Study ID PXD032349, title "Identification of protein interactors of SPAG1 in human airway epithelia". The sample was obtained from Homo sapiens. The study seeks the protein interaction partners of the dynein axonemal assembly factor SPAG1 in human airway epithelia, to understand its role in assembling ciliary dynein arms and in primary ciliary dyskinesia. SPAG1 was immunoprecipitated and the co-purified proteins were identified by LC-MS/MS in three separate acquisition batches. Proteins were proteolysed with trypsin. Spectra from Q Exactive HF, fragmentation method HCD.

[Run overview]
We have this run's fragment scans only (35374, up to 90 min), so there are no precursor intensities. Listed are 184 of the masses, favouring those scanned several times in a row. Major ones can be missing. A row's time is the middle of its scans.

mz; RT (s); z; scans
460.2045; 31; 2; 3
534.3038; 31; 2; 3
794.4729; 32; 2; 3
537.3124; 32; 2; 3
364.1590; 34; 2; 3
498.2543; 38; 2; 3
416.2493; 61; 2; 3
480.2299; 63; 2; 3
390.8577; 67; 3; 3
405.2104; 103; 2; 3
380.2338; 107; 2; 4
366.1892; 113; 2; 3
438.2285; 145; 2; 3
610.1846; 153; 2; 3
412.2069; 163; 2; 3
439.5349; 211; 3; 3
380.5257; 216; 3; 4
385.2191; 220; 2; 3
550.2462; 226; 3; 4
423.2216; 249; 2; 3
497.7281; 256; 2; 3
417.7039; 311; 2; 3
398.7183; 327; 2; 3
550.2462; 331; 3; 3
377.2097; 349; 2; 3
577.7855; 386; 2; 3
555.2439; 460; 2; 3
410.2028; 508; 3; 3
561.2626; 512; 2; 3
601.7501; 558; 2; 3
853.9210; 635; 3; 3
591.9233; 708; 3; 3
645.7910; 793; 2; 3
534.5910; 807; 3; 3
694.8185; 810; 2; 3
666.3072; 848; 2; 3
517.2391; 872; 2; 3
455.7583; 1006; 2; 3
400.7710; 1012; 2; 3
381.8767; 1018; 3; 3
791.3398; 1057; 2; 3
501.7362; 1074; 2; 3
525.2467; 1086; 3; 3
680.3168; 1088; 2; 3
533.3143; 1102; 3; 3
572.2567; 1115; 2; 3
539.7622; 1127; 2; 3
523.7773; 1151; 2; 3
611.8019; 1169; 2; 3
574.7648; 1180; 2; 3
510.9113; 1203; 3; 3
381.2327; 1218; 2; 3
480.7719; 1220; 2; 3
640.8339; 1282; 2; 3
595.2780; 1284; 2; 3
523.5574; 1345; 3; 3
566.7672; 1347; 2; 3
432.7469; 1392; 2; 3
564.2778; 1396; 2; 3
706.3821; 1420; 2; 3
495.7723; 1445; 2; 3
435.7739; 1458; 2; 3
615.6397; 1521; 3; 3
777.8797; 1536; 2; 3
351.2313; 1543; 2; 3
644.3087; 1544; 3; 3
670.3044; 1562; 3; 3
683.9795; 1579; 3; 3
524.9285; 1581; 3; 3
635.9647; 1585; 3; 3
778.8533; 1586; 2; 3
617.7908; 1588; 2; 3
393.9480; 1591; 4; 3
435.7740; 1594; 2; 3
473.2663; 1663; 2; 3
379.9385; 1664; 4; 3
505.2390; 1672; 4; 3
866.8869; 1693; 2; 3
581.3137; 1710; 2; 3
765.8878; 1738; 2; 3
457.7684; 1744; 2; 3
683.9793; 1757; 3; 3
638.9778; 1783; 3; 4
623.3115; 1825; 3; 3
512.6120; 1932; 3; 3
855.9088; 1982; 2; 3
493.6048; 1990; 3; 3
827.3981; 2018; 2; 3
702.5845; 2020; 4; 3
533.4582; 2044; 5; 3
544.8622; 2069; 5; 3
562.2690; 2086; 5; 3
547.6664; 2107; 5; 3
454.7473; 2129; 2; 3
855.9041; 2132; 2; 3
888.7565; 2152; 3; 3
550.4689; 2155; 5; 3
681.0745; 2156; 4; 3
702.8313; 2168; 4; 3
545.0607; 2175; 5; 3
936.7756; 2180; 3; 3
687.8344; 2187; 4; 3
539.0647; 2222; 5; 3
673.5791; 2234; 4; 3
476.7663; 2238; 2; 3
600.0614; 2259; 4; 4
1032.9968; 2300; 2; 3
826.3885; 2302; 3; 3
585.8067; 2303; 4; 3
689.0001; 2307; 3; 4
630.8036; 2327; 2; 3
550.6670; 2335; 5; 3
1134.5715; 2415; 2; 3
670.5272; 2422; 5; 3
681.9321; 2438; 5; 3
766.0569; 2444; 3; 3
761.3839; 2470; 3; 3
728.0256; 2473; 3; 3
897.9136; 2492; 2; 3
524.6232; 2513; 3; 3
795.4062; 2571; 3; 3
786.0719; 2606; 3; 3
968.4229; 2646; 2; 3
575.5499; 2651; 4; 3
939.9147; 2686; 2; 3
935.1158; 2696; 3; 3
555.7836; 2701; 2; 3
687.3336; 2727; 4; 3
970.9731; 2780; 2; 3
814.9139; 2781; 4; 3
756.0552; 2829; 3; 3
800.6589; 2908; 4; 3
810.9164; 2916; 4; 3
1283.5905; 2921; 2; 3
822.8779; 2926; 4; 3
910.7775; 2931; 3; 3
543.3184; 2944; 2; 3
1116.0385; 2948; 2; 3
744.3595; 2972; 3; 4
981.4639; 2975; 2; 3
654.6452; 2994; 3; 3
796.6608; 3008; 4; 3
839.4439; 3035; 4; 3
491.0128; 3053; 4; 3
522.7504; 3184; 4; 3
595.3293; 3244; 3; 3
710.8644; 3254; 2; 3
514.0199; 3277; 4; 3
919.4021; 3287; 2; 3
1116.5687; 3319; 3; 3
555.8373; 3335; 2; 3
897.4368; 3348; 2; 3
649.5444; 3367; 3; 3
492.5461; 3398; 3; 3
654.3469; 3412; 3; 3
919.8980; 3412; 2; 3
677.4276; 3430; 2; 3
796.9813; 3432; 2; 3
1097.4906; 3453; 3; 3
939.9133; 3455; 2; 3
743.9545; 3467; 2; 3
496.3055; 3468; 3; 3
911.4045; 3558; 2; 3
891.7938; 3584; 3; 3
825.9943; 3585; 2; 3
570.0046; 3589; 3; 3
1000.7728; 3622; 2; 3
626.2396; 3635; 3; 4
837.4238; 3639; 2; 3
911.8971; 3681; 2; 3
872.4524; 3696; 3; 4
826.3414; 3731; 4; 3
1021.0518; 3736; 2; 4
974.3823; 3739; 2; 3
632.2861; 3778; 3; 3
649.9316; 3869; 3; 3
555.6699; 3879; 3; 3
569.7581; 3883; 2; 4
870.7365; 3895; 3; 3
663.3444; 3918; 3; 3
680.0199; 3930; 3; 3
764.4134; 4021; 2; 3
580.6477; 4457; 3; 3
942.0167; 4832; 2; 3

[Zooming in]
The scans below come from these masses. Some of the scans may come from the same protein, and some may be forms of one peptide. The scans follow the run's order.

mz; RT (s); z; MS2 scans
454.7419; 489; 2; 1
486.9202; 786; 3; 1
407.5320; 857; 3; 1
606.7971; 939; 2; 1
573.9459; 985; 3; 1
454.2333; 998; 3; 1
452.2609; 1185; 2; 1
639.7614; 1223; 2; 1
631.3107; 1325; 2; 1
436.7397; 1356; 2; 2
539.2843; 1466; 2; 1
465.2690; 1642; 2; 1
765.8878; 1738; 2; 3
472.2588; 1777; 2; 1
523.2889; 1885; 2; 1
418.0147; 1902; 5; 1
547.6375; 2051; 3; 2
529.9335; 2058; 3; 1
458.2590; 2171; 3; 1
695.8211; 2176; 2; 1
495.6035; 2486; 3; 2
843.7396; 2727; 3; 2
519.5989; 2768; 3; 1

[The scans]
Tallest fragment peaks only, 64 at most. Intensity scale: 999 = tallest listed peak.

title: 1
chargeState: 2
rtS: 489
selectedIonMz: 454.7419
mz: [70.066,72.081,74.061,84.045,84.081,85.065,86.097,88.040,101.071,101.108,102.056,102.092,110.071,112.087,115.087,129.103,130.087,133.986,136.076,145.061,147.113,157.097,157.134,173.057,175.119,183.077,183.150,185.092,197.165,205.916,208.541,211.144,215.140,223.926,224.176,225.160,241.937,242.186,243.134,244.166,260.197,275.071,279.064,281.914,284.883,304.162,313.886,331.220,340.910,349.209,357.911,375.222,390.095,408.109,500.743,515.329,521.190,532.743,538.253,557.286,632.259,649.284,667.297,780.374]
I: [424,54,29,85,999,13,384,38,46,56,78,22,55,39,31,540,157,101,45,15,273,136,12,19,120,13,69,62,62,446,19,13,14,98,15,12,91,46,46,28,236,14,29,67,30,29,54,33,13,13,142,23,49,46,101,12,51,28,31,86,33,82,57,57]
Peak assignments: 147.11 is y1 +K, 260.20 is y2 +L, 375.22 is y3 +D, 538.25 is y4 +M(diox), 667.30 is y5 +E, 780.37 is y6 +L, 242.19 is b2 +KL, 649.28 is b5 +EM(diox)D, 129.10 is y1-H2O, 130.09 is y1-NH3, 224.18 is b2-H2O, 225.16 is b2-NH3, 632.26 is b5-NH3, 101.11 is a1, 390.10 is EM(diox)D-H2O internal, 408.11 is EM(diox)D internal, 521.19 is LEM(diox)D internal, 84.05 is imm(E-H2O), 84.08 is imm(K-NH3), 86.10 is imm(L/I), 88.04 is imm(D), 102.06 is imm(E)
Best hit: KLEM(diox)DLK [probable]

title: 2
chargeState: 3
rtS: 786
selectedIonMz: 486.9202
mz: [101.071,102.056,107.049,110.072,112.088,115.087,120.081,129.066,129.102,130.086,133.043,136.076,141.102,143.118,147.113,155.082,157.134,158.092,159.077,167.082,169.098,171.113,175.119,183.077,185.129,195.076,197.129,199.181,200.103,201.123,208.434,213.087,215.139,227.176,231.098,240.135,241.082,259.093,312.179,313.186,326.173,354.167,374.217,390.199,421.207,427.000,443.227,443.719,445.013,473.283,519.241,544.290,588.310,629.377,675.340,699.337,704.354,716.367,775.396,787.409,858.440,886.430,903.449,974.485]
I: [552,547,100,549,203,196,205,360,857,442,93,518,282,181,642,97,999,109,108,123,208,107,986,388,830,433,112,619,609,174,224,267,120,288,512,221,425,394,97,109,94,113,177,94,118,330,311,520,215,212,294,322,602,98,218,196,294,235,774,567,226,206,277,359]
Peak assignments: 147.11 is y1 +K, 390.20 is y3 +NE, 519.24 is y4 +E, 704.35 is y5 +K(cam), 775.40 is y6 +A, 903.45 is y7 +Q, 974.49 is y8 +A, 544.29 is y9²⁺ +L, 259.09 is b2 +EE, 129.10 is y1-H2O, 130.09 is y1-NH3, 886.43 is y7-NH3, 443.23 is y7-H2O²⁺, 443.72 is y7-NH3²⁺, 241.08 is b2-H2O, 354.17 is b3-H2O, 102.06 is a1, 231.10 is a2, 313.19 is LAQ internal, 101.07 is imm(Q)
Best hit: EEILAQAK(cam)ENEK [favoured]

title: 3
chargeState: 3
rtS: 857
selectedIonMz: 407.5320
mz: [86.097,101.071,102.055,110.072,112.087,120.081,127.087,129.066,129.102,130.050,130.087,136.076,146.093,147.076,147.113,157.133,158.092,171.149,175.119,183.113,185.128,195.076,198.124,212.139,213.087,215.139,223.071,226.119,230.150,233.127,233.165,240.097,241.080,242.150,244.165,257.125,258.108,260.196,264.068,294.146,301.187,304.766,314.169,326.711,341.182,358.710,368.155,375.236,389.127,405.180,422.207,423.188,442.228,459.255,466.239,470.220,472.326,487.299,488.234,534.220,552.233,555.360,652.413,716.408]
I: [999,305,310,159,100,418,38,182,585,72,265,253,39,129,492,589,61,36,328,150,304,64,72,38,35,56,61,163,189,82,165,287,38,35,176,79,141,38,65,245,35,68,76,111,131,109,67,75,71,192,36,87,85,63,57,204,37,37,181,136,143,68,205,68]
Peak assignments: 147.11 is y1 +K, 294.15 is y2 +M(ox), 423.19 is y3 +E, 552.23 is y4 +E, 185.13 is b2 +AL, 314.17 is b3 +E, 442.23 is b4 +Q, 129.10 is y1-H2O, 130.09 is y1-NH3, 230.15 is y2-CH4SO, 405.18 is y3-H2O, 488.23 is y4-CH4SO, 534.22 is y4-H2O, 157.13 is a2, 86.10 is imm(L/I), 101.07 is imm(Q), 102.06 is imm(E)
Best hit: ALEQQVEEM(ox)K [secure]

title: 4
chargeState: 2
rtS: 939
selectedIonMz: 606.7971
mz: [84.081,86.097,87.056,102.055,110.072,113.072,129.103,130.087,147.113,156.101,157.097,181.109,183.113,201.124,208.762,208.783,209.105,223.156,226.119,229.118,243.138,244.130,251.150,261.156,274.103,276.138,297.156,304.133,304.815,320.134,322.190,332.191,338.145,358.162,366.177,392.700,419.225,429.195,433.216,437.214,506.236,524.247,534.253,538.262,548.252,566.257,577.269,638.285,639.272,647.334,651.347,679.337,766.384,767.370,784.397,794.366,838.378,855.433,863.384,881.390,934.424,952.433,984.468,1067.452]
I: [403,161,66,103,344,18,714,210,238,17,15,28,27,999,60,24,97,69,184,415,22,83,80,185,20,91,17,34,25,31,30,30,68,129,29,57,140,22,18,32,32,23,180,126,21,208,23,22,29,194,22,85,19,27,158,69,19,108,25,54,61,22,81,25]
Peak assignments: 147.11 is y1 +K, 261.16 is y2 +N, 332.19 is y3 +A, 419.23 is y4 +S, 534.25 is y5 +D, 647.33 is y6 +I, 784.40 is y7 +H, 392.70 is y7²⁺, 855.43 is y8 +A, 984.47 is y9 +E, 229.12 is b2 +DL, 358.16 is b3 +E, 429.20 is b4 +A, 566.26 is b5 +H, 679.34 is b6 +I, 794.37 is b7 +D, 881.39 is b8 +S, 952.43 is b9 +A, 129.10 is y1-H2O, 130.09 is y1-NH3, 244.13 is y2-NH3, 766.38 is y7-H2O, 767.37 is y7-NH3, 548.25 is b5-H2O, 863.38 is b8-H2O, 934.42 is b9-H2O, 201.12 is a2, 538.26 is a5, 651.35 is a6, 223.16 is HI-CO internal, 251.15 is HI internal, 274.10 is DSA internal, 320.13 is EAH-H2O internal, 322.19 is AHI internal, 338.15 is EAH internal, 366.18 is HID internal, 437.21 is AHID internal, 84.08 is imm(K-NH3), 86.10 is imm(L/I), 87.06 is imm(N), 102.06 is imm(E), 110.07 is imm(H)
Best hit: DLEAHIDSANK [secure]

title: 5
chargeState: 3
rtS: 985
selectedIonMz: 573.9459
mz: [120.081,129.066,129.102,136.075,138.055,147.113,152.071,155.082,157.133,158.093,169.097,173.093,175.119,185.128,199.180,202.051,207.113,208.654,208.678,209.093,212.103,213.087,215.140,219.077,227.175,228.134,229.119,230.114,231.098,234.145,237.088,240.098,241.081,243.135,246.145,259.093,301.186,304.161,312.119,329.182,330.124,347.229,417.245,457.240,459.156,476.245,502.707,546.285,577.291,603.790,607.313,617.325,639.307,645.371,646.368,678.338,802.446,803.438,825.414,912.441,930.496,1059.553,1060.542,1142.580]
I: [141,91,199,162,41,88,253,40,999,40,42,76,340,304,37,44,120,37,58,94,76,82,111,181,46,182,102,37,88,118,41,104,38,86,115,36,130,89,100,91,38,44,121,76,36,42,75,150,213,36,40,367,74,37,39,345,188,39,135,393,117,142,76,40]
Peak assignments: 175.12 is y1 +R, 304.16 is y2 +E, 417.25 is y3 +L, 546.29 is y4 +E, 617.33 is y5 +A, 802.45 is y6 +K(cam), 930.50 is y7 +Q, 1059.55 is y8 +E, 603.79 is y9²⁺ +M(ox), 639.31 is y10²⁺ +A, 185.13 is b2 +AL, 158.09 is y1-NH3, 457.24 is y7-NH3²⁺, 1142.58 is y9-CH4SO, 607.31 is y10-CH4SO²⁺, 157.13 is a2
Best hit: ALEEAM(ox)EQK(cam)AELER [probable]

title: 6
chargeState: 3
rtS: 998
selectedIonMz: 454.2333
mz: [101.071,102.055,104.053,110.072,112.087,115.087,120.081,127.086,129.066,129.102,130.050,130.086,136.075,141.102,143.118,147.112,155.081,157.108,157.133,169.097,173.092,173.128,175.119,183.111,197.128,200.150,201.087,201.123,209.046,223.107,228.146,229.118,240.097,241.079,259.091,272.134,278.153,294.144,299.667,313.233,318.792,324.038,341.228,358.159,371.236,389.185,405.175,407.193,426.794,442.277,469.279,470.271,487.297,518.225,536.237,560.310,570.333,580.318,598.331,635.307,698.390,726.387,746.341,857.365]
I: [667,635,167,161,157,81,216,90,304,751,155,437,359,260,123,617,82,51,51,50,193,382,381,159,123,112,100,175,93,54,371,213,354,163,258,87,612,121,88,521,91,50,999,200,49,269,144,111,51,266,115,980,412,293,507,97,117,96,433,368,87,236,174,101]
Peak assignments: 147.11 is y1 +K, 278.15 is y2 +M, 407.19 is y3 +E, 536.24 is y4 +E, 635.31 is y5 +V, 228.15 is b2 +RA, 341.23 is b3 +L, 470.27 is b4 +E, 598.33 is b5 +Q, 299.67 is b5²⁺, 726.39 is b6 +Q, 129.10 is y1-H2O, 130.09 is y1-NH3, 389.19 is y3-H2O, 518.23 is y4-H2O, 746.34 is y6-NH3, 580.32 is b5-H2O, 200.15 is a2, 313.23 is a3, 442.28 is a4, 570.33 is a5, 698.39 is a6, 201.12 is VE-CO internal, 229.12 is VE internal, 241.08 is EE-H2O internal, 259.09 is EE internal, 358.16 is VEE internal, 101.07 is imm(Q), 102.06 is imm(E), 104.05 is imm(M), 112.09 is imm(R-NH3)
Best hit: RALEQQVEEMK [secure]

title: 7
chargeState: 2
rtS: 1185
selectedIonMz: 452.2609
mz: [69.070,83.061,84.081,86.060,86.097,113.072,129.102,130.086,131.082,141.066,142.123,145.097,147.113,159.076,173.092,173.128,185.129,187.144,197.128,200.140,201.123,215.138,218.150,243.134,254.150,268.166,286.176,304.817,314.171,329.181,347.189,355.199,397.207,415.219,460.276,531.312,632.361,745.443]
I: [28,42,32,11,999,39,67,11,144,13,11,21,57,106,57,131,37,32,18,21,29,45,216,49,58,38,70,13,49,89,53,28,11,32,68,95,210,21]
Peak assignments: 147.11 is y1 +K, 218.15 is y2 +A, 347.19 is y3 +E, 460.28 is y4 +L, 531.31 is y5 +A, 632.36 is y6 +T, 745.44 is y7 +I, 159.08 is b2 +AS, 129.10 is y1-H2O, 130.09 is y1-NH3, 200.14 is y2-H2O, 201.12 is y2-NH3, 329.18 is y3-H2O, 141.07 is b2-H2O, 254.15 is b3-H2O, 355.20 is b4-H2O, 131.08 is a2, 145.10 is TA-CO internal, 173.09 is TA internal, 185.13 is AL internal, 187.14 is IT-CO internal, 197.13 is IT-H2O internal, 215.14 is IT internal, 243.13 is LE internal, 268.17 is ITA-H2O internal, 286.18 is ITA internal, 314.17 is ALE internal, 415.22 is TALE internal, 84.08 is imm(K-NH3), 86.10 is imm(L/I)
Best hit: ASITALEAK [secure]

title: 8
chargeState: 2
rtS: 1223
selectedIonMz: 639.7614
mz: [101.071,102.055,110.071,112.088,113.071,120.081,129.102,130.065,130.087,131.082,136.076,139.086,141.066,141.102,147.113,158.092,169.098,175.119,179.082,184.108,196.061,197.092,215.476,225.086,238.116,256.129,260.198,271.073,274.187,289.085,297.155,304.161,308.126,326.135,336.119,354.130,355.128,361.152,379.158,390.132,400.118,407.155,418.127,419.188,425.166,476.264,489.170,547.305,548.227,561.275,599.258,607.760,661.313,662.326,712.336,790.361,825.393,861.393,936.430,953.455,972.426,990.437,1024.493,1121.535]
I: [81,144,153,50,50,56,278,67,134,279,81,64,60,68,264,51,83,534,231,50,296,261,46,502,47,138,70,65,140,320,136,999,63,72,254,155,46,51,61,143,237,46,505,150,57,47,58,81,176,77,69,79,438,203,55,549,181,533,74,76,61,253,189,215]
Peak assignments: 175.12 is y1 +R, 304.16 is y2 +E, 419.19 is y3 +D, 548.23 is y4 +E, 661.31 is y5 +L, 790.36 is y6 +E, 861.39 is y7 +A, 990.44 is y8 +E, 289.09 is b2 +(fo)-EM, 418.13 is b3 +E, 158.09 is y1-NH3, 972.43 is y8-H2O, 271.07 is b2-H2O, 400.12 is b3-H2O, 390.13 is a3, 102.06 is imm(E), 112.09 is imm(R-NH3)
Best hit: (fo)-EMEAELEDER [probable]

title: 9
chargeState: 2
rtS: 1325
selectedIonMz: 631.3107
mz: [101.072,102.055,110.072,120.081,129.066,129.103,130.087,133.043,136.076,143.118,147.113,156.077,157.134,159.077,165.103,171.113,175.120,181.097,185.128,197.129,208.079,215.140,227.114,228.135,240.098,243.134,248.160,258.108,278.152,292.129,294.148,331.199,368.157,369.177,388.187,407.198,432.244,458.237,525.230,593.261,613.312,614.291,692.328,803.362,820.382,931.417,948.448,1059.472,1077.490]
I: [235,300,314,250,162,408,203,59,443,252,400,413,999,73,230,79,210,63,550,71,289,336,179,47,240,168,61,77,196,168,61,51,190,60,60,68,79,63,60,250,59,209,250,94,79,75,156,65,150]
Relative to scan 3, the neutral mass is about 41.03 Da heavier. The peaks in common include scan 3's b2 and y1. Shifted by that mass: that scan's y4 to 593.26.
Peak assignments: 147.11 is y1 +K, 278.15 is y2 +M, 407.20 is y3 +E, 593.26 is y4 +E(cam), 692.33 is y5 +V, 820.38 is y6 +Q, 948.45 is y7 +Q, 1077.49 is y8 +E, 185.13 is b2 +AL, 129.10 is y1-H2O, 130.09 is y1-NH3, 803.36 is y6-NH3, 931.42 is y7-NH3, 1059.47 is y8-H2O, 157.13 is a2, 101.07 is imm(Q), 102.06 is imm(E)
Best hit: ALEQQVE(cam)EMK [favoured]

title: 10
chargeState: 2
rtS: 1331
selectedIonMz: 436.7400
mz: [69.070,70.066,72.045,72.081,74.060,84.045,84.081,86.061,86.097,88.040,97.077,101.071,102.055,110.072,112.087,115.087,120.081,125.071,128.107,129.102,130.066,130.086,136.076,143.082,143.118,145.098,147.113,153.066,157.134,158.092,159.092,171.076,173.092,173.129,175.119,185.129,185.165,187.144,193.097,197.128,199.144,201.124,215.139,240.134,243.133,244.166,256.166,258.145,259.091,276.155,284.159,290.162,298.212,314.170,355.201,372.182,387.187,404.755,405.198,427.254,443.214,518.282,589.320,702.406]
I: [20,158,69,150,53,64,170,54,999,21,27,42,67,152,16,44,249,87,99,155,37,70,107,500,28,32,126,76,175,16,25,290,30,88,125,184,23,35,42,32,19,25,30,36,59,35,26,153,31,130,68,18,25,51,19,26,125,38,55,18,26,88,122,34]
Peak assignments: 147.11 is y1 +K, 276.16 is y2 +E, 405.20 is y3 +E, 518.28 is y4 +L, 589.32 is y5 +A, 702.41 is y6 +L, 171.08 is b2 +(ac)-GA, 284.16 is b3 +L, 355.20 is b4 +A, 129.10 is y1-H2O, 130.09 is y1-NH3, 258.15 is y2-H2O, 387.19 is y3-H2O, 153.07 is b2-H2O, 72.05 is a1, 143.08 is a2, 256.17 is a3, 157.13 is AL-CO internal, 185.13 is AL internal, 215.14 is LE-CO internal, 243.13 is LE internal, 259.09 is EE internal, 298.21 is LAL internal, 314.17 is ALE internal, 427.25 is LALE internal, 443.21 is ALEE internal, 84.05 is imm(E-H2O), 84.08 is imm(K-NH3), 86.10 is imm(L/I), 102.06 is imm(E)
Best hit: (ac)-GALALEEK [probable]

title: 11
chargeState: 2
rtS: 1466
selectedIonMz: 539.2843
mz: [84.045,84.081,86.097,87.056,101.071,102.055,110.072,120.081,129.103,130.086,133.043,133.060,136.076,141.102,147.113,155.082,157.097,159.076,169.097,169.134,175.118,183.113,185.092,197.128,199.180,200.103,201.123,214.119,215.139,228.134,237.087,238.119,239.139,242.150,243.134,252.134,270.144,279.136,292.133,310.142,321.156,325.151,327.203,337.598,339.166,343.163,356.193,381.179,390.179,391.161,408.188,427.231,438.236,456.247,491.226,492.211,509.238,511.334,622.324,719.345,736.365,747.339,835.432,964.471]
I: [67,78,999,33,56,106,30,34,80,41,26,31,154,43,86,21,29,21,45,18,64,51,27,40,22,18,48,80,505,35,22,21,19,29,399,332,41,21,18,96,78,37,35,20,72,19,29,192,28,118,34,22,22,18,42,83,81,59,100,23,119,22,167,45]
Peak assignments: 147.11 is y1 +K, 310.14 is y2 +M(diox), 381.18 is y3 +A, 509.24 is y4 +Q, 622.32 is y5 +L, 736.37 is y6 +N, 835.43 is y7 +V, 964.47 is y8 +E, 243.13 is b2 +LE, 456.25 is b4 +VN, 129.10 is y1-H2O, 130.09 is y1-NH3, 292.13 is y2-H2O, 491.23 is y4-H2O, 492.21 is y4-NH3, 719.35 is y6-NH3, 438.24 is b4-H2O, 215.14 is a2, 200.10 is QA internal, 214.12 is VN internal, 228.13 is NL internal, 242.15 is LQ internal, 325.15 is EVN-H2O internal, 327.20 is VNL internal, 343.16 is EVN internal, 356.19 is NLQ internal, 427.23 is NLQA internal, 84.05 is imm(E-H2O), 84.08 is imm(K-NH3), 86.10 is imm(L/I), 87.06 is imm(N), 101.07 is imm(Q), 102.06 is imm(E)
Best hit: LEVNLQAM(diox)K [probable]

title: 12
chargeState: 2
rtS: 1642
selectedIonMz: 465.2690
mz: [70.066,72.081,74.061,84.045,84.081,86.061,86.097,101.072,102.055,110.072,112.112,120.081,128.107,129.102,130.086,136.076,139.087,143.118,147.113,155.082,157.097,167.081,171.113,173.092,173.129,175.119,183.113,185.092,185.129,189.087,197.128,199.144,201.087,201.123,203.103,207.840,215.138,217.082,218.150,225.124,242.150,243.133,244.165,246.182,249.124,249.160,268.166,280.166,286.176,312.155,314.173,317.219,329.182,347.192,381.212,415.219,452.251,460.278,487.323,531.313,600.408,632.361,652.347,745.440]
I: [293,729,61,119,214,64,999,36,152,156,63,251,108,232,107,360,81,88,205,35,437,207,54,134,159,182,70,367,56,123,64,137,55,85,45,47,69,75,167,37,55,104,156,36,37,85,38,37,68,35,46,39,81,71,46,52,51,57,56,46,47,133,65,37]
Relative to scan 7, this peptide measures about 26.02 Da heavier. The peaks in common include scan 7's y1, y2, y3, y4, y5, y6 and y7. Shifted by that mass: scan 7's b2 to 185.09.
Peak assignments: 147.11 is y1 +K, 218.15 is y2 +A, 347.19 is y3 +E, 460.28 is y4 +L, 531.31 is y5 +A, 632.36 is y6 +T, 745.44 is y7 +I, 185.09 is b2 +(+26)-AS, 129.10 is y1-H2O, 130.09 is y1-NH3, 201.12 is y2-NH3, 329.18 is y3-H2O, 167.08 is b2-H2O, 280.17 is b3-H2O, 381.21 is b4-H2O, 452.25 is b5-H2O, 70.07 is a1, 157.10 is a2, 155.08 is TA-H2O internal, 173.09 is TA internal, 185.13 is AL internal, 197.13 is IT-H2O internal, 201.09 is EA internal, 215.14 is IT internal, 225.12 is LE-H2O internal, 243.13 is LE internal, 268.17 is ITA-H2O internal, 286.18 is ITA internal, 314.17 is ALE internal, 415.22 is TALE internal, 74.06 is imm(T), 84.05 is imm(E-H2O), 84.08 is imm(K-NH3), 86.10 is imm(L/I), 102.06 is imm(E)
Best hit: (+26)-ASITALEAK [probable]

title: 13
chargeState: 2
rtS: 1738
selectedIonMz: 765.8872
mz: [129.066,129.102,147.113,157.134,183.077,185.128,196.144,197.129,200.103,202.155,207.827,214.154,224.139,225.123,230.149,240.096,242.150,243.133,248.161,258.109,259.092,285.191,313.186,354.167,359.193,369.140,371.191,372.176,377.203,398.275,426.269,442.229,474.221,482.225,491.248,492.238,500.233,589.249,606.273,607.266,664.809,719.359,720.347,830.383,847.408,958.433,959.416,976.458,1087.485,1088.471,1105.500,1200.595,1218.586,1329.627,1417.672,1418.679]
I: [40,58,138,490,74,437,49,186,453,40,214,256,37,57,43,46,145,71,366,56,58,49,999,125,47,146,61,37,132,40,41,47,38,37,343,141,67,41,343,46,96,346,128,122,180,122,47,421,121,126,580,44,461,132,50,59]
Peak assignments: 147.11 is y1 +K, 248.16 is y2 +T, 377.20 is y3 +E, 491.25 is y4 +N, 606.27 is y5 +D, 719.36 is y6 +L, 847.41 is y7 +Q, 976.46 is y8 +E, 1105.50 is y9 +E, 1218.59 is y10 +L, 1417.67 is y12 +AQ, 185.13 is b2 +IA, 313.19 is b3 +Q, 426.27 is b4 +L, 129.10 is y1-H2O, 230.15 is y2-H2O, 359.19 is y3-H2O, 474.22 is y4-NH3, 589.25 is y5-NH3, 830.38 is y7-NH3, 1087.49 is y9-H2O, 1088.47 is y9-NH3, 1329.63 is y11-NH3, 157.13 is a2, 285.19 is a3, 398.28 is a4, 200.10 is AQ internal, 214.15 is QL-CO internal, 225.12 is LE-H2O internal, 240.10 is EQ-H2O internal, 242.15 is QL internal, 243.13 is LE internal, 258.11 is EQ internal, 259.09 is EE internal, 354.17 is LEE-H2O internal, 371.19 is QLE internal, 372.18 is LEE internal, 442.23 is AQLE internal, 500.23 is QLEE internal, 1418.68 is y12 13C
Best hit: IAQLEEQLDNETK [secure]

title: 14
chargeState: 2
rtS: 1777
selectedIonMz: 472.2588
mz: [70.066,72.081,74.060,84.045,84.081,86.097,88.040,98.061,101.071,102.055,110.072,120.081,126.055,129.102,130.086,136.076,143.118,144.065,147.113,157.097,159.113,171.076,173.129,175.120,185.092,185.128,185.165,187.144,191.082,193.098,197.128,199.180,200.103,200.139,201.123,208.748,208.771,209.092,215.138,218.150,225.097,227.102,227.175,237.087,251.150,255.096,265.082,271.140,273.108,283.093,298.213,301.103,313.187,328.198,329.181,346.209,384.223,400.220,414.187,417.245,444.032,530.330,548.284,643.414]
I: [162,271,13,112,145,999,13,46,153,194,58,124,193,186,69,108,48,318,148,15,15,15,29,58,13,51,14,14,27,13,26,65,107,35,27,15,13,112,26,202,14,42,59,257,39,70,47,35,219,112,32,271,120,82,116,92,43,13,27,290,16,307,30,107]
Peak assignments: 147.11 is y1 +K, 218.15 is y2 +A, 346.21 is y3 +Q, 417.25 is y4 +A, 530.33 is y5 +L, 643.41 is y6 +I, 301.10 is b2 +(ac)-EE, 414.19 is b3 +I, 129.10 is y1-H2O, 130.09 is y1-NH3, 200.14 is y2-H2O, 201.12 is y2-NH3, 328.20 is y3-H2O, 329.18 is y3-NH3, 400.22 is y4-NH3, 283.09 is b2-H2O, 144.07 is a1, 273.11 is a2, 185.13 is LA internal, 199.18 is IL-CO internal, 200.10 is AQ internal, 227.18 is IL internal, 271.14 is AQA internal, 298.21 is ILA internal, 313.19 is LAQ internal, 384.22 is LAQA internal, 84.05 is imm(E-H2O), 84.08 is imm(K-NH3), 86.10 is imm(L/I), 101.07 is imm(Q), 102.06 is imm(E)
Best hit: (ac)-EEILAQAK [probable]

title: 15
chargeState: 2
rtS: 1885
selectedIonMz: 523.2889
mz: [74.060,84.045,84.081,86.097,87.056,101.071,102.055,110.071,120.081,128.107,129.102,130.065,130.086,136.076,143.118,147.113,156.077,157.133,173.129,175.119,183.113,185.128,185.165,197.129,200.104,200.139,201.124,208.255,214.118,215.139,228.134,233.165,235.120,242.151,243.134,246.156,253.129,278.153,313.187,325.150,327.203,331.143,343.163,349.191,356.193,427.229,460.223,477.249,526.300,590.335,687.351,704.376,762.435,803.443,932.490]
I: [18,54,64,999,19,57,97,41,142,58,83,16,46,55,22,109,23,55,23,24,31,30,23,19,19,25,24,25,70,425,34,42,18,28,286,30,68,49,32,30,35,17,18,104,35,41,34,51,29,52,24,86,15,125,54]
Compared with scan 11, this peptide measures about 31.99 Da lighter. The peaks in common include scan 11's b2 and y1. Shifted by that mass: scan 11's y2 to 278.15, y3 to 349.19, y4 to 477.25, y5 to 590.34, y6 to 704.38.
Peak assignments: 147.11 is y1 +K, 278.15 is y2 +M, 349.19 is y3 +A, 477.25 is y4 +Q, 590.34 is y5 +L, 704.38 is y6 +N, 803.44 is y7 +V, 932.49 is y8 +E, 243.13 is b2 +LE, 129.10 is y1-H2O, 130.09 is y1-NH3, 460.22 is y4-NH3, 687.35 is y6-NH3, 215.14 is a2, 200.10 is QA internal, 200.14 is NL-CO internal, 214.12 is VN internal, 228.13 is NL internal, 242.15 is LQ internal, 313.19 is LQA internal, 325.15 is EVN-H2O internal, 327.20 is VNL internal, 331.14 is QAM internal, 343.16 is EVN internal, 356.19 is NLQ internal, 427.23 is NLQA internal, 84.05 is imm(E-H2O), 84.08 is imm(K-NH3), 86.10 is imm(L/I), 87.06 is imm(N), 101.07 is imm(Q), 102.06 is imm(E)
Best hit: LEVNLQAMK [secure]

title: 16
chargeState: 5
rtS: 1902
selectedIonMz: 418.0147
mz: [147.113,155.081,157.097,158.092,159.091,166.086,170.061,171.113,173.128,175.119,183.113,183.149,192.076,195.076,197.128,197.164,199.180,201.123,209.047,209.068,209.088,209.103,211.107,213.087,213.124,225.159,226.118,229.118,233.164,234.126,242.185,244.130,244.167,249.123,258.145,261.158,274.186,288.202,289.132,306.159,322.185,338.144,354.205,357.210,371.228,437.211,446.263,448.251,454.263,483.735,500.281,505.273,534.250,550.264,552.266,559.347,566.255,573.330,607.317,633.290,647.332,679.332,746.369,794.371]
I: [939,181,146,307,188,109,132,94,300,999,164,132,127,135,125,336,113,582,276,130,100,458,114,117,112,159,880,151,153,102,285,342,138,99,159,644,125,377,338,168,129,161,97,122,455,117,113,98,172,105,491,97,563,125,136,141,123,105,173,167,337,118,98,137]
Against scan 4, this peptide measures about 873.46 Da heavier. Recurring here: that scan's y1, y2, y5 and y6.
Peak assignments: 147.11 is y1 +K, 261.16 is y2 +N, 534.25 is y5 +DSA, 647.33 is y6 +I, 242.19 is b2 +KL, 371.23 is b3 +E, 633.29 is b5 +M(ox)D, 746.37 is b6 +L, 244.13 is y2-NH3, 483.74 is y9-H2O²⁺, 225.16 is b2-NH3, 354.21 is b3-NH3, 454.26 is b4-CH4SO, 322.19 is AHI internal, 338.14 is EAH internal, 357.21 is DLK internal, 437.21 is AHID internal
Best hit: KLEM(ox)DLKDLEAHIDSANK [probable]

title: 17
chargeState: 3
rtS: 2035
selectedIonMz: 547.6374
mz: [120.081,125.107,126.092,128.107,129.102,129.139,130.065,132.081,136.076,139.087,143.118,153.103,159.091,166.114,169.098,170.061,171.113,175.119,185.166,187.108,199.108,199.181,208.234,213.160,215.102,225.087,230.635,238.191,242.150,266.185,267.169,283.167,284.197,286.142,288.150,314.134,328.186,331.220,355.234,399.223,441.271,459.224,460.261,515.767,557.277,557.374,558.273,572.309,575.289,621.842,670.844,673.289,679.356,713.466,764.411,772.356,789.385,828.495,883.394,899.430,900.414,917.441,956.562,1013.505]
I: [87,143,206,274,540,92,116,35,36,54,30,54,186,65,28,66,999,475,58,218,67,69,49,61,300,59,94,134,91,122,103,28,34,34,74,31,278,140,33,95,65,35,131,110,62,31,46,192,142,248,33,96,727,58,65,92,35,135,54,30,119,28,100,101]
Peak assignments: 175.12 is y1 +R, 331.22 is y2 +R, 166.11 is y2²⁺, 460.26 is y3 +E, 230.64 is y3²⁺, 575.29 is y4 +D, 288.15 is y4²⁺, 789.39 is y6 +VD, 917.44 is y7 +Q, 459.22 is y7²⁺, 515.77 is y8²⁺ +L, 572.31 is y9²⁺ +L, 621.84 is y10²⁺ +V, 679.36 is y11²⁺ +D, 284.20 is b2 +(ac)-LK, 399.22 is b3 +D, 557.28 is y4-H2O, 673.29 is y5-NH3, 772.36 is y6-NH3, 899.43 is y7-H2O, 900.41 is y7-NH3, 1013.51 is y8-NH3, 670.84 is y11-NH3²⁺, 266.19 is b2-H2O, 267.17 is b2-NH3, 128.11 is a1, 185.17 is VL-CO internal, 187.11 is DV-CO internal, 213.16 is VL internal, 215.10 is DV internal, 242.15 is LQ internal, 328.19 is DVL internal, 355.23 is LLQ internal, 441.27 is DVLL internal
Best hit: (ac)-LKDVLLQVDDERR [uncertain]; or LK(ac)DVLLQVDDERR [outside chance]
Same sequence; the site is what is uncertain.

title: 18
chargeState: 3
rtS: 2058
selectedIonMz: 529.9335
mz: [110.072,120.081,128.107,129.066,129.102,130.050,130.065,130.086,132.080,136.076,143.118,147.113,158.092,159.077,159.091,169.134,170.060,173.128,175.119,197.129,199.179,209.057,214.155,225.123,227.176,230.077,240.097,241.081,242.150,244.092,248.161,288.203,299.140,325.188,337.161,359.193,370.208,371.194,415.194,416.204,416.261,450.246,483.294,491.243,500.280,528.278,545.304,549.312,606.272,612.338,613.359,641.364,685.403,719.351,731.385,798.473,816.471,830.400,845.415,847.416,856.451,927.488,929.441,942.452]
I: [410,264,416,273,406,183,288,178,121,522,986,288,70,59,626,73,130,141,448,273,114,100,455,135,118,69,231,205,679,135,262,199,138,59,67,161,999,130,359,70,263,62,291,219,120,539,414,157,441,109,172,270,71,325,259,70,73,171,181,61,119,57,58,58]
Against scan 13, the neutral mass is about 57.02 Da heavier. The peaks in common include that scan's y1, y2, y4, y5, y6 and y7. Shifted by that mass: that scan's b2 to 242.15, b3 to 370.21, b4 to 483.29.
Peak assignments: 147.11 is y1 +K, 248.16 is y2 +T, 491.24 is y4 +NE, 606.27 is y5 +D, 719.35 is y6 +L, 847.42 is y7 +Q, 242.15 is b2 +(cam)-IA, 370.21 is b3 +Q, 483.29 is b4 +L, 612.34 is b5 +E, 129.10 is y1-H2O, 130.09 is y1-NH3, 359.19 is y3-H2O, 143.12 is a1, 214.16 is a2, 371.19 is QLE internal
Best hit: (cam)-IAQLEEQLDNETK [favoured]

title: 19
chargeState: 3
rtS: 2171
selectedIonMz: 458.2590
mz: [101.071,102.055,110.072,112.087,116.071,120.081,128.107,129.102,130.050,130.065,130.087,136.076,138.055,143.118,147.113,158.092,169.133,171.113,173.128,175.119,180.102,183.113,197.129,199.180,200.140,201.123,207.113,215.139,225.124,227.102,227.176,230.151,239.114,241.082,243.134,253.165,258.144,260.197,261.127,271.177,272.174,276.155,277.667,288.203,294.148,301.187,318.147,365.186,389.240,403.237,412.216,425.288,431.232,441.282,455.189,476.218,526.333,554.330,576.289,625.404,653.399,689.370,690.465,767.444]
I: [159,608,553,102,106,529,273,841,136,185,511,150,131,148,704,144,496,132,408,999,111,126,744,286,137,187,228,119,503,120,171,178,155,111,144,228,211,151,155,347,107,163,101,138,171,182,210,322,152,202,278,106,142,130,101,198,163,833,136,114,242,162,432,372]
Peak assignments: 147.11 is y1 +K, 294.15 is y2 +M(ox), 365.19 is y3 +A, 425.29 is b3 +(ac)-LRL, 554.33 is b4 +E, 277.67 is b4²⁺, 653.40 is b5 +V, 767.44 is b6 +N, 129.10 is y1-H2O, 130.09 is y1-NH3, 230.15 is y2-CH4SO, 301.19 is y3-CH4SO, 476.22 is y4-NH3, 128.11 is a1, 526.33 is a4, 625.40 is a5, 101.07 is imm(Q), 102.06 is imm(E), 112.09 is imm(R-NH3)
Best hit: (ac)-LRLEVNLQAM(ox)K [uncertain]

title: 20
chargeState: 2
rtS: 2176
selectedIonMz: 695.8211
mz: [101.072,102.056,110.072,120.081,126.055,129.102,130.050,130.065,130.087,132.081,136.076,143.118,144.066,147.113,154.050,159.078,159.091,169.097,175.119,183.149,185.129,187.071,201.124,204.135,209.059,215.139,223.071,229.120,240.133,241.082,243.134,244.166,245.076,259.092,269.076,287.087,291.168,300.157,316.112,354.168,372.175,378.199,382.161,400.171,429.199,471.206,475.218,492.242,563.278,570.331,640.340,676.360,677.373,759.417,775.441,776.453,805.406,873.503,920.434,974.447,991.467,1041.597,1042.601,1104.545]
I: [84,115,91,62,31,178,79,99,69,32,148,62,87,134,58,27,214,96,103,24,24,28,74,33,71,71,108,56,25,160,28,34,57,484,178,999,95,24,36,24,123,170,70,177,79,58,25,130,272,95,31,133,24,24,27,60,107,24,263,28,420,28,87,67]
Peak assignments: 147.11 is y1 +K, 204.14 is y2 +G, 291.17 is y3 +S, 378.20 is y4 +S, 492.24 is y5 +N, 563.28 is y6 +A, 676.36 is y7 +I, 805.41 is y8 +E, 920.43 is y9 +D, 991.47 is y10 +A, 1104.55 is y11 +L, 287.09 is b2 +(ac)-DE, 400.17 is b3 +L, 471.21 is b4 +A, 129.10 is y1-H2O, 130.09 is y1-NH3, 475.22 is y5-NH3, 974.45 is y10-NH3, 269.08 is b2-H2O, 382.16 is b3-H2O, 130.05 is a1, 259.09 is a2, 372.18 is a3, 159.08 is AD-CO internal, 185.13 is LA internal, 187.07 is AD internal, 215.14 is EL-CO internal, 243.13 is EL internal, 245.08 is DE internal, 300.16 is LAD internal, 316.11 is ADE internal, 429.20 is ELAD internal, 102.06 is imm(E)
Best hit: (ac)-DELADEIANSSGK [favoured]

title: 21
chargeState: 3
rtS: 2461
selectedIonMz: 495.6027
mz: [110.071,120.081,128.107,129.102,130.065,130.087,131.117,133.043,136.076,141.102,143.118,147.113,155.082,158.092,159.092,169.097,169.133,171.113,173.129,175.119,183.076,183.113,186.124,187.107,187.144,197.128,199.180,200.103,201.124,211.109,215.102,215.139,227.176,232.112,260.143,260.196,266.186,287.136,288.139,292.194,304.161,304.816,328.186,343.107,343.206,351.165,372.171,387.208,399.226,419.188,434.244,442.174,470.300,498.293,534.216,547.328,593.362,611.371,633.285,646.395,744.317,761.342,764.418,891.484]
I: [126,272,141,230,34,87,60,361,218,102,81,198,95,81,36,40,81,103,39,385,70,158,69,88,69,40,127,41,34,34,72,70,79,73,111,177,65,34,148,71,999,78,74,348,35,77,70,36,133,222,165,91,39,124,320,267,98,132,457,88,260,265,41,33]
Peak assignments: 175.12 is y1 +R, 304.16 is y2 +E, 419.19 is y3 +D, 534.22 is y4 +D, 633.29 is y5 +V, 761.34 is y6 +Q, 399.23 is b3 +(ac)-LKD, 498.29 is b4 +V, 611.37 is b5 +L, 158.09 is y1-NH3, 287.14 is y2-NH3, 744.32 is y6-NH3, 372.17 is y6-H2O²⁺, 266.19 is b2-H2O, 593.36 is b5-H2O, 128.11 is a1, 470.30 is a4, 187.11 is DV-CO internal, 199.18 is LL-CO internal, 215.10 is DV internal, 227.18 is LL internal, 328.19 is DVL internal
Best hit: (ac)-LKDVLLQVDDER [probable]

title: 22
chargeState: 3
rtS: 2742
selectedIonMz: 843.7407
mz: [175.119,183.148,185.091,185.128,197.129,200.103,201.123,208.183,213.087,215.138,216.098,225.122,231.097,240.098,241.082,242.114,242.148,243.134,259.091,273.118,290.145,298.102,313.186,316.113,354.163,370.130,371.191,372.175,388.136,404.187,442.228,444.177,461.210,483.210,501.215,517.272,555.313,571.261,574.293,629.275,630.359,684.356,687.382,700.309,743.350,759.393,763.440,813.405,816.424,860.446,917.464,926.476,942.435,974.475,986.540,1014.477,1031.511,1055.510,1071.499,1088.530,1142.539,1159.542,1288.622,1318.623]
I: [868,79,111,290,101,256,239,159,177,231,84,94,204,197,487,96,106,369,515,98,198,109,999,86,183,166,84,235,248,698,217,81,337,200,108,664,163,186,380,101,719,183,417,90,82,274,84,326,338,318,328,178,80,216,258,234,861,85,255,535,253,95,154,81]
Peak assignments: 175.12 is y1 +R, 290.15 is y2 +D, 404.19 is y3 +N, 517.27 is y4 +I, 630.36 is y5 +L, 759.39 is y6 +E, 860.45 is y7 +T, 974.48 is y8 +N, 1031.51 is y9 +G, 1288.62 is y11 +EQ, 185.13 is b2 +IA, 313.19 is b3 +Q, 555.31 is b5 +LE, 684.36 is b6 +E, 813.41 is b7 +E, 926.48 is b8 +L, 1055.51 is b9 +E, 273.12 is y2-NH3, 1014.48 is y9-NH3, 1142.54 is y10-NH3, 200.10 is AQ internal, 213.09 is TE-H2O internal, 215.14 is LE-CO internal, 216.10 is NT internal, 225.12 is LE-H2O internal, 231.10 is TE internal, 241.08 is EE-H2O internal, 242.15 is QL internal, 243.13 is LE internal, 259.09 is EE internal, 298.10 is EE(cam)-H2O internal, 316.11 is EE(cam) internal, 354.16 is LEE-H2O internal, 371.19 is QLE internal, 372.18 is LEE internal, 388.14 is EEE internal, 442.23 is AQLE internal, 501.22 is LEEE internal
Best hit: IAQLEEELEE(cam)EQGNTELINDR [uncertain]; or IAQLEEELE(cam)EEQGNTELINDR [outside chance]; or IAQLEEELEEE(cam)QGNTELINDR [outside chance]; or IAQLEEELEEEQGNTE(cam)LINDR [outside chance]
Same sequence; the site is what is uncertain.

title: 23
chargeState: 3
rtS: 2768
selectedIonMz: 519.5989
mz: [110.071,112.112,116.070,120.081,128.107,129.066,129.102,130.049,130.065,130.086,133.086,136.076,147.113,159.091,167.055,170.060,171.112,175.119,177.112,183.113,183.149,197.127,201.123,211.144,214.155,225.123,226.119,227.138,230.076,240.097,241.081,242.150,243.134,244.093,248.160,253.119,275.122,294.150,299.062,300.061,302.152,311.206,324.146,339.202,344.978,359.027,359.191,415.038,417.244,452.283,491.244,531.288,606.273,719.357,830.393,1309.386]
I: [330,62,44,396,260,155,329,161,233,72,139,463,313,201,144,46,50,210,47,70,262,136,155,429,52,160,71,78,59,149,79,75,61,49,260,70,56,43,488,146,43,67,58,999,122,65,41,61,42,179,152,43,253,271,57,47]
Compared with scan 13, the neutral mass is about 26.02 Da heavier. Shared peaks include scan 13's y1, y2, y4, y5 and y6. Moved by the same mass: that scan's b2 to 211.14, b3 to 339.20, b4 to 452.28.
Peak assignments: 147.11 is y1 +K, 248.16 is y2 +T, 491.24 is y4 +NE, 606.27 is y5 +D, 719.36 is y6 +L, 211.14 is b2 +(+26)-IA, 339.20 is b3 +Q, 452.28 is b4 +L, 129.10 is y1-H2O, 130.09 is y1-NH3, 116.07 is y2-NH3²⁺, 359.19 is y3-H2O, 830.39 is y7-NH3, 112.11 is a1, 183.15 is a2, 311.21 is a3
Best hit: (+26)-IAQLEEQLDNETK [probable]

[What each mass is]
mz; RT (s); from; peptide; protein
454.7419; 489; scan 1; KLEM(diox)DLK; MYH9
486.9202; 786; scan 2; EEILAQAK(cam)ENEK (uncertain); MYH9, if the peptide is right
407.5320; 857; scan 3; ALEQQVEEM(ox)K; MYH9
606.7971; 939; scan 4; DLEAHIDSANK; MYH9
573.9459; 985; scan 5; ALEEAM(ox)EQK(cam)AELER; MYH9
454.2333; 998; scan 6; RALEQQVEEMK; MYH9
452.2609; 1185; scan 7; ASITALEAK; MYH9
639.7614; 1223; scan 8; (fo)-EMEAELEDER; MYH9
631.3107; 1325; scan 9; ALEQQVE(cam)EMK (uncertain); MYH9, if the peptide is right
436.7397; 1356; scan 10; (ac)-GALALEEK; MYH9
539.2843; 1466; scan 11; LEVNLQAM(diox)K; MYH9
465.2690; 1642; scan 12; (+26)-ASITALEAK; MYH9
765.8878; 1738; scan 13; IAQLEEQLDNETK; MYH9
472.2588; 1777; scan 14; (ac)-EEILAQAK; MYH9
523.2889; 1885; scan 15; LEVNLQAMK; MYH9
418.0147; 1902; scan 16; KLEM(ox)DLKDLEAHIDSANK; MYH9
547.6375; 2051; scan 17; (ac)-LKDVLLQVDDERR (site uncertain); MYH9
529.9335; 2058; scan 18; (cam)-IAQLEEQLDNETK (uncertain); MYH9, if the peptide is right
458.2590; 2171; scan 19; (ac)-LRLEVNLQAM(ox)K (uncertain); MYH9, if the peptide is right
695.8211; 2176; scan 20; (ac)-DELADEIANSSGK (uncertain); MYH9, if the peptide is right
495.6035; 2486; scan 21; (ac)-LKDVLLQVDDER; MYH9
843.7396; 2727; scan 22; IAQLEEELEE(cam)EQGNTELINDR (only a guess); MYH9, if the peptide is right
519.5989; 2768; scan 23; (+26)-IAQLEEQLDNETK; MYH9

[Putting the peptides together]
- Scans 1, 3, 4, 5, 6, 7, 8, 10, 11, 12, 13, 14, 15, 16, 17, 21 and 23: 14 peptides of Myosin-9 (MYH9, P35579). These scans cover residues 1484-1497, 1528-1538, 1558-1566, 1593-1602, 1614-1631, 1662-1669, 1717-1724, 1807-1828 and 1844-1856 of its 1960 residues. Scans 2, 9, 18, 19, 20 and 22 may belong here too.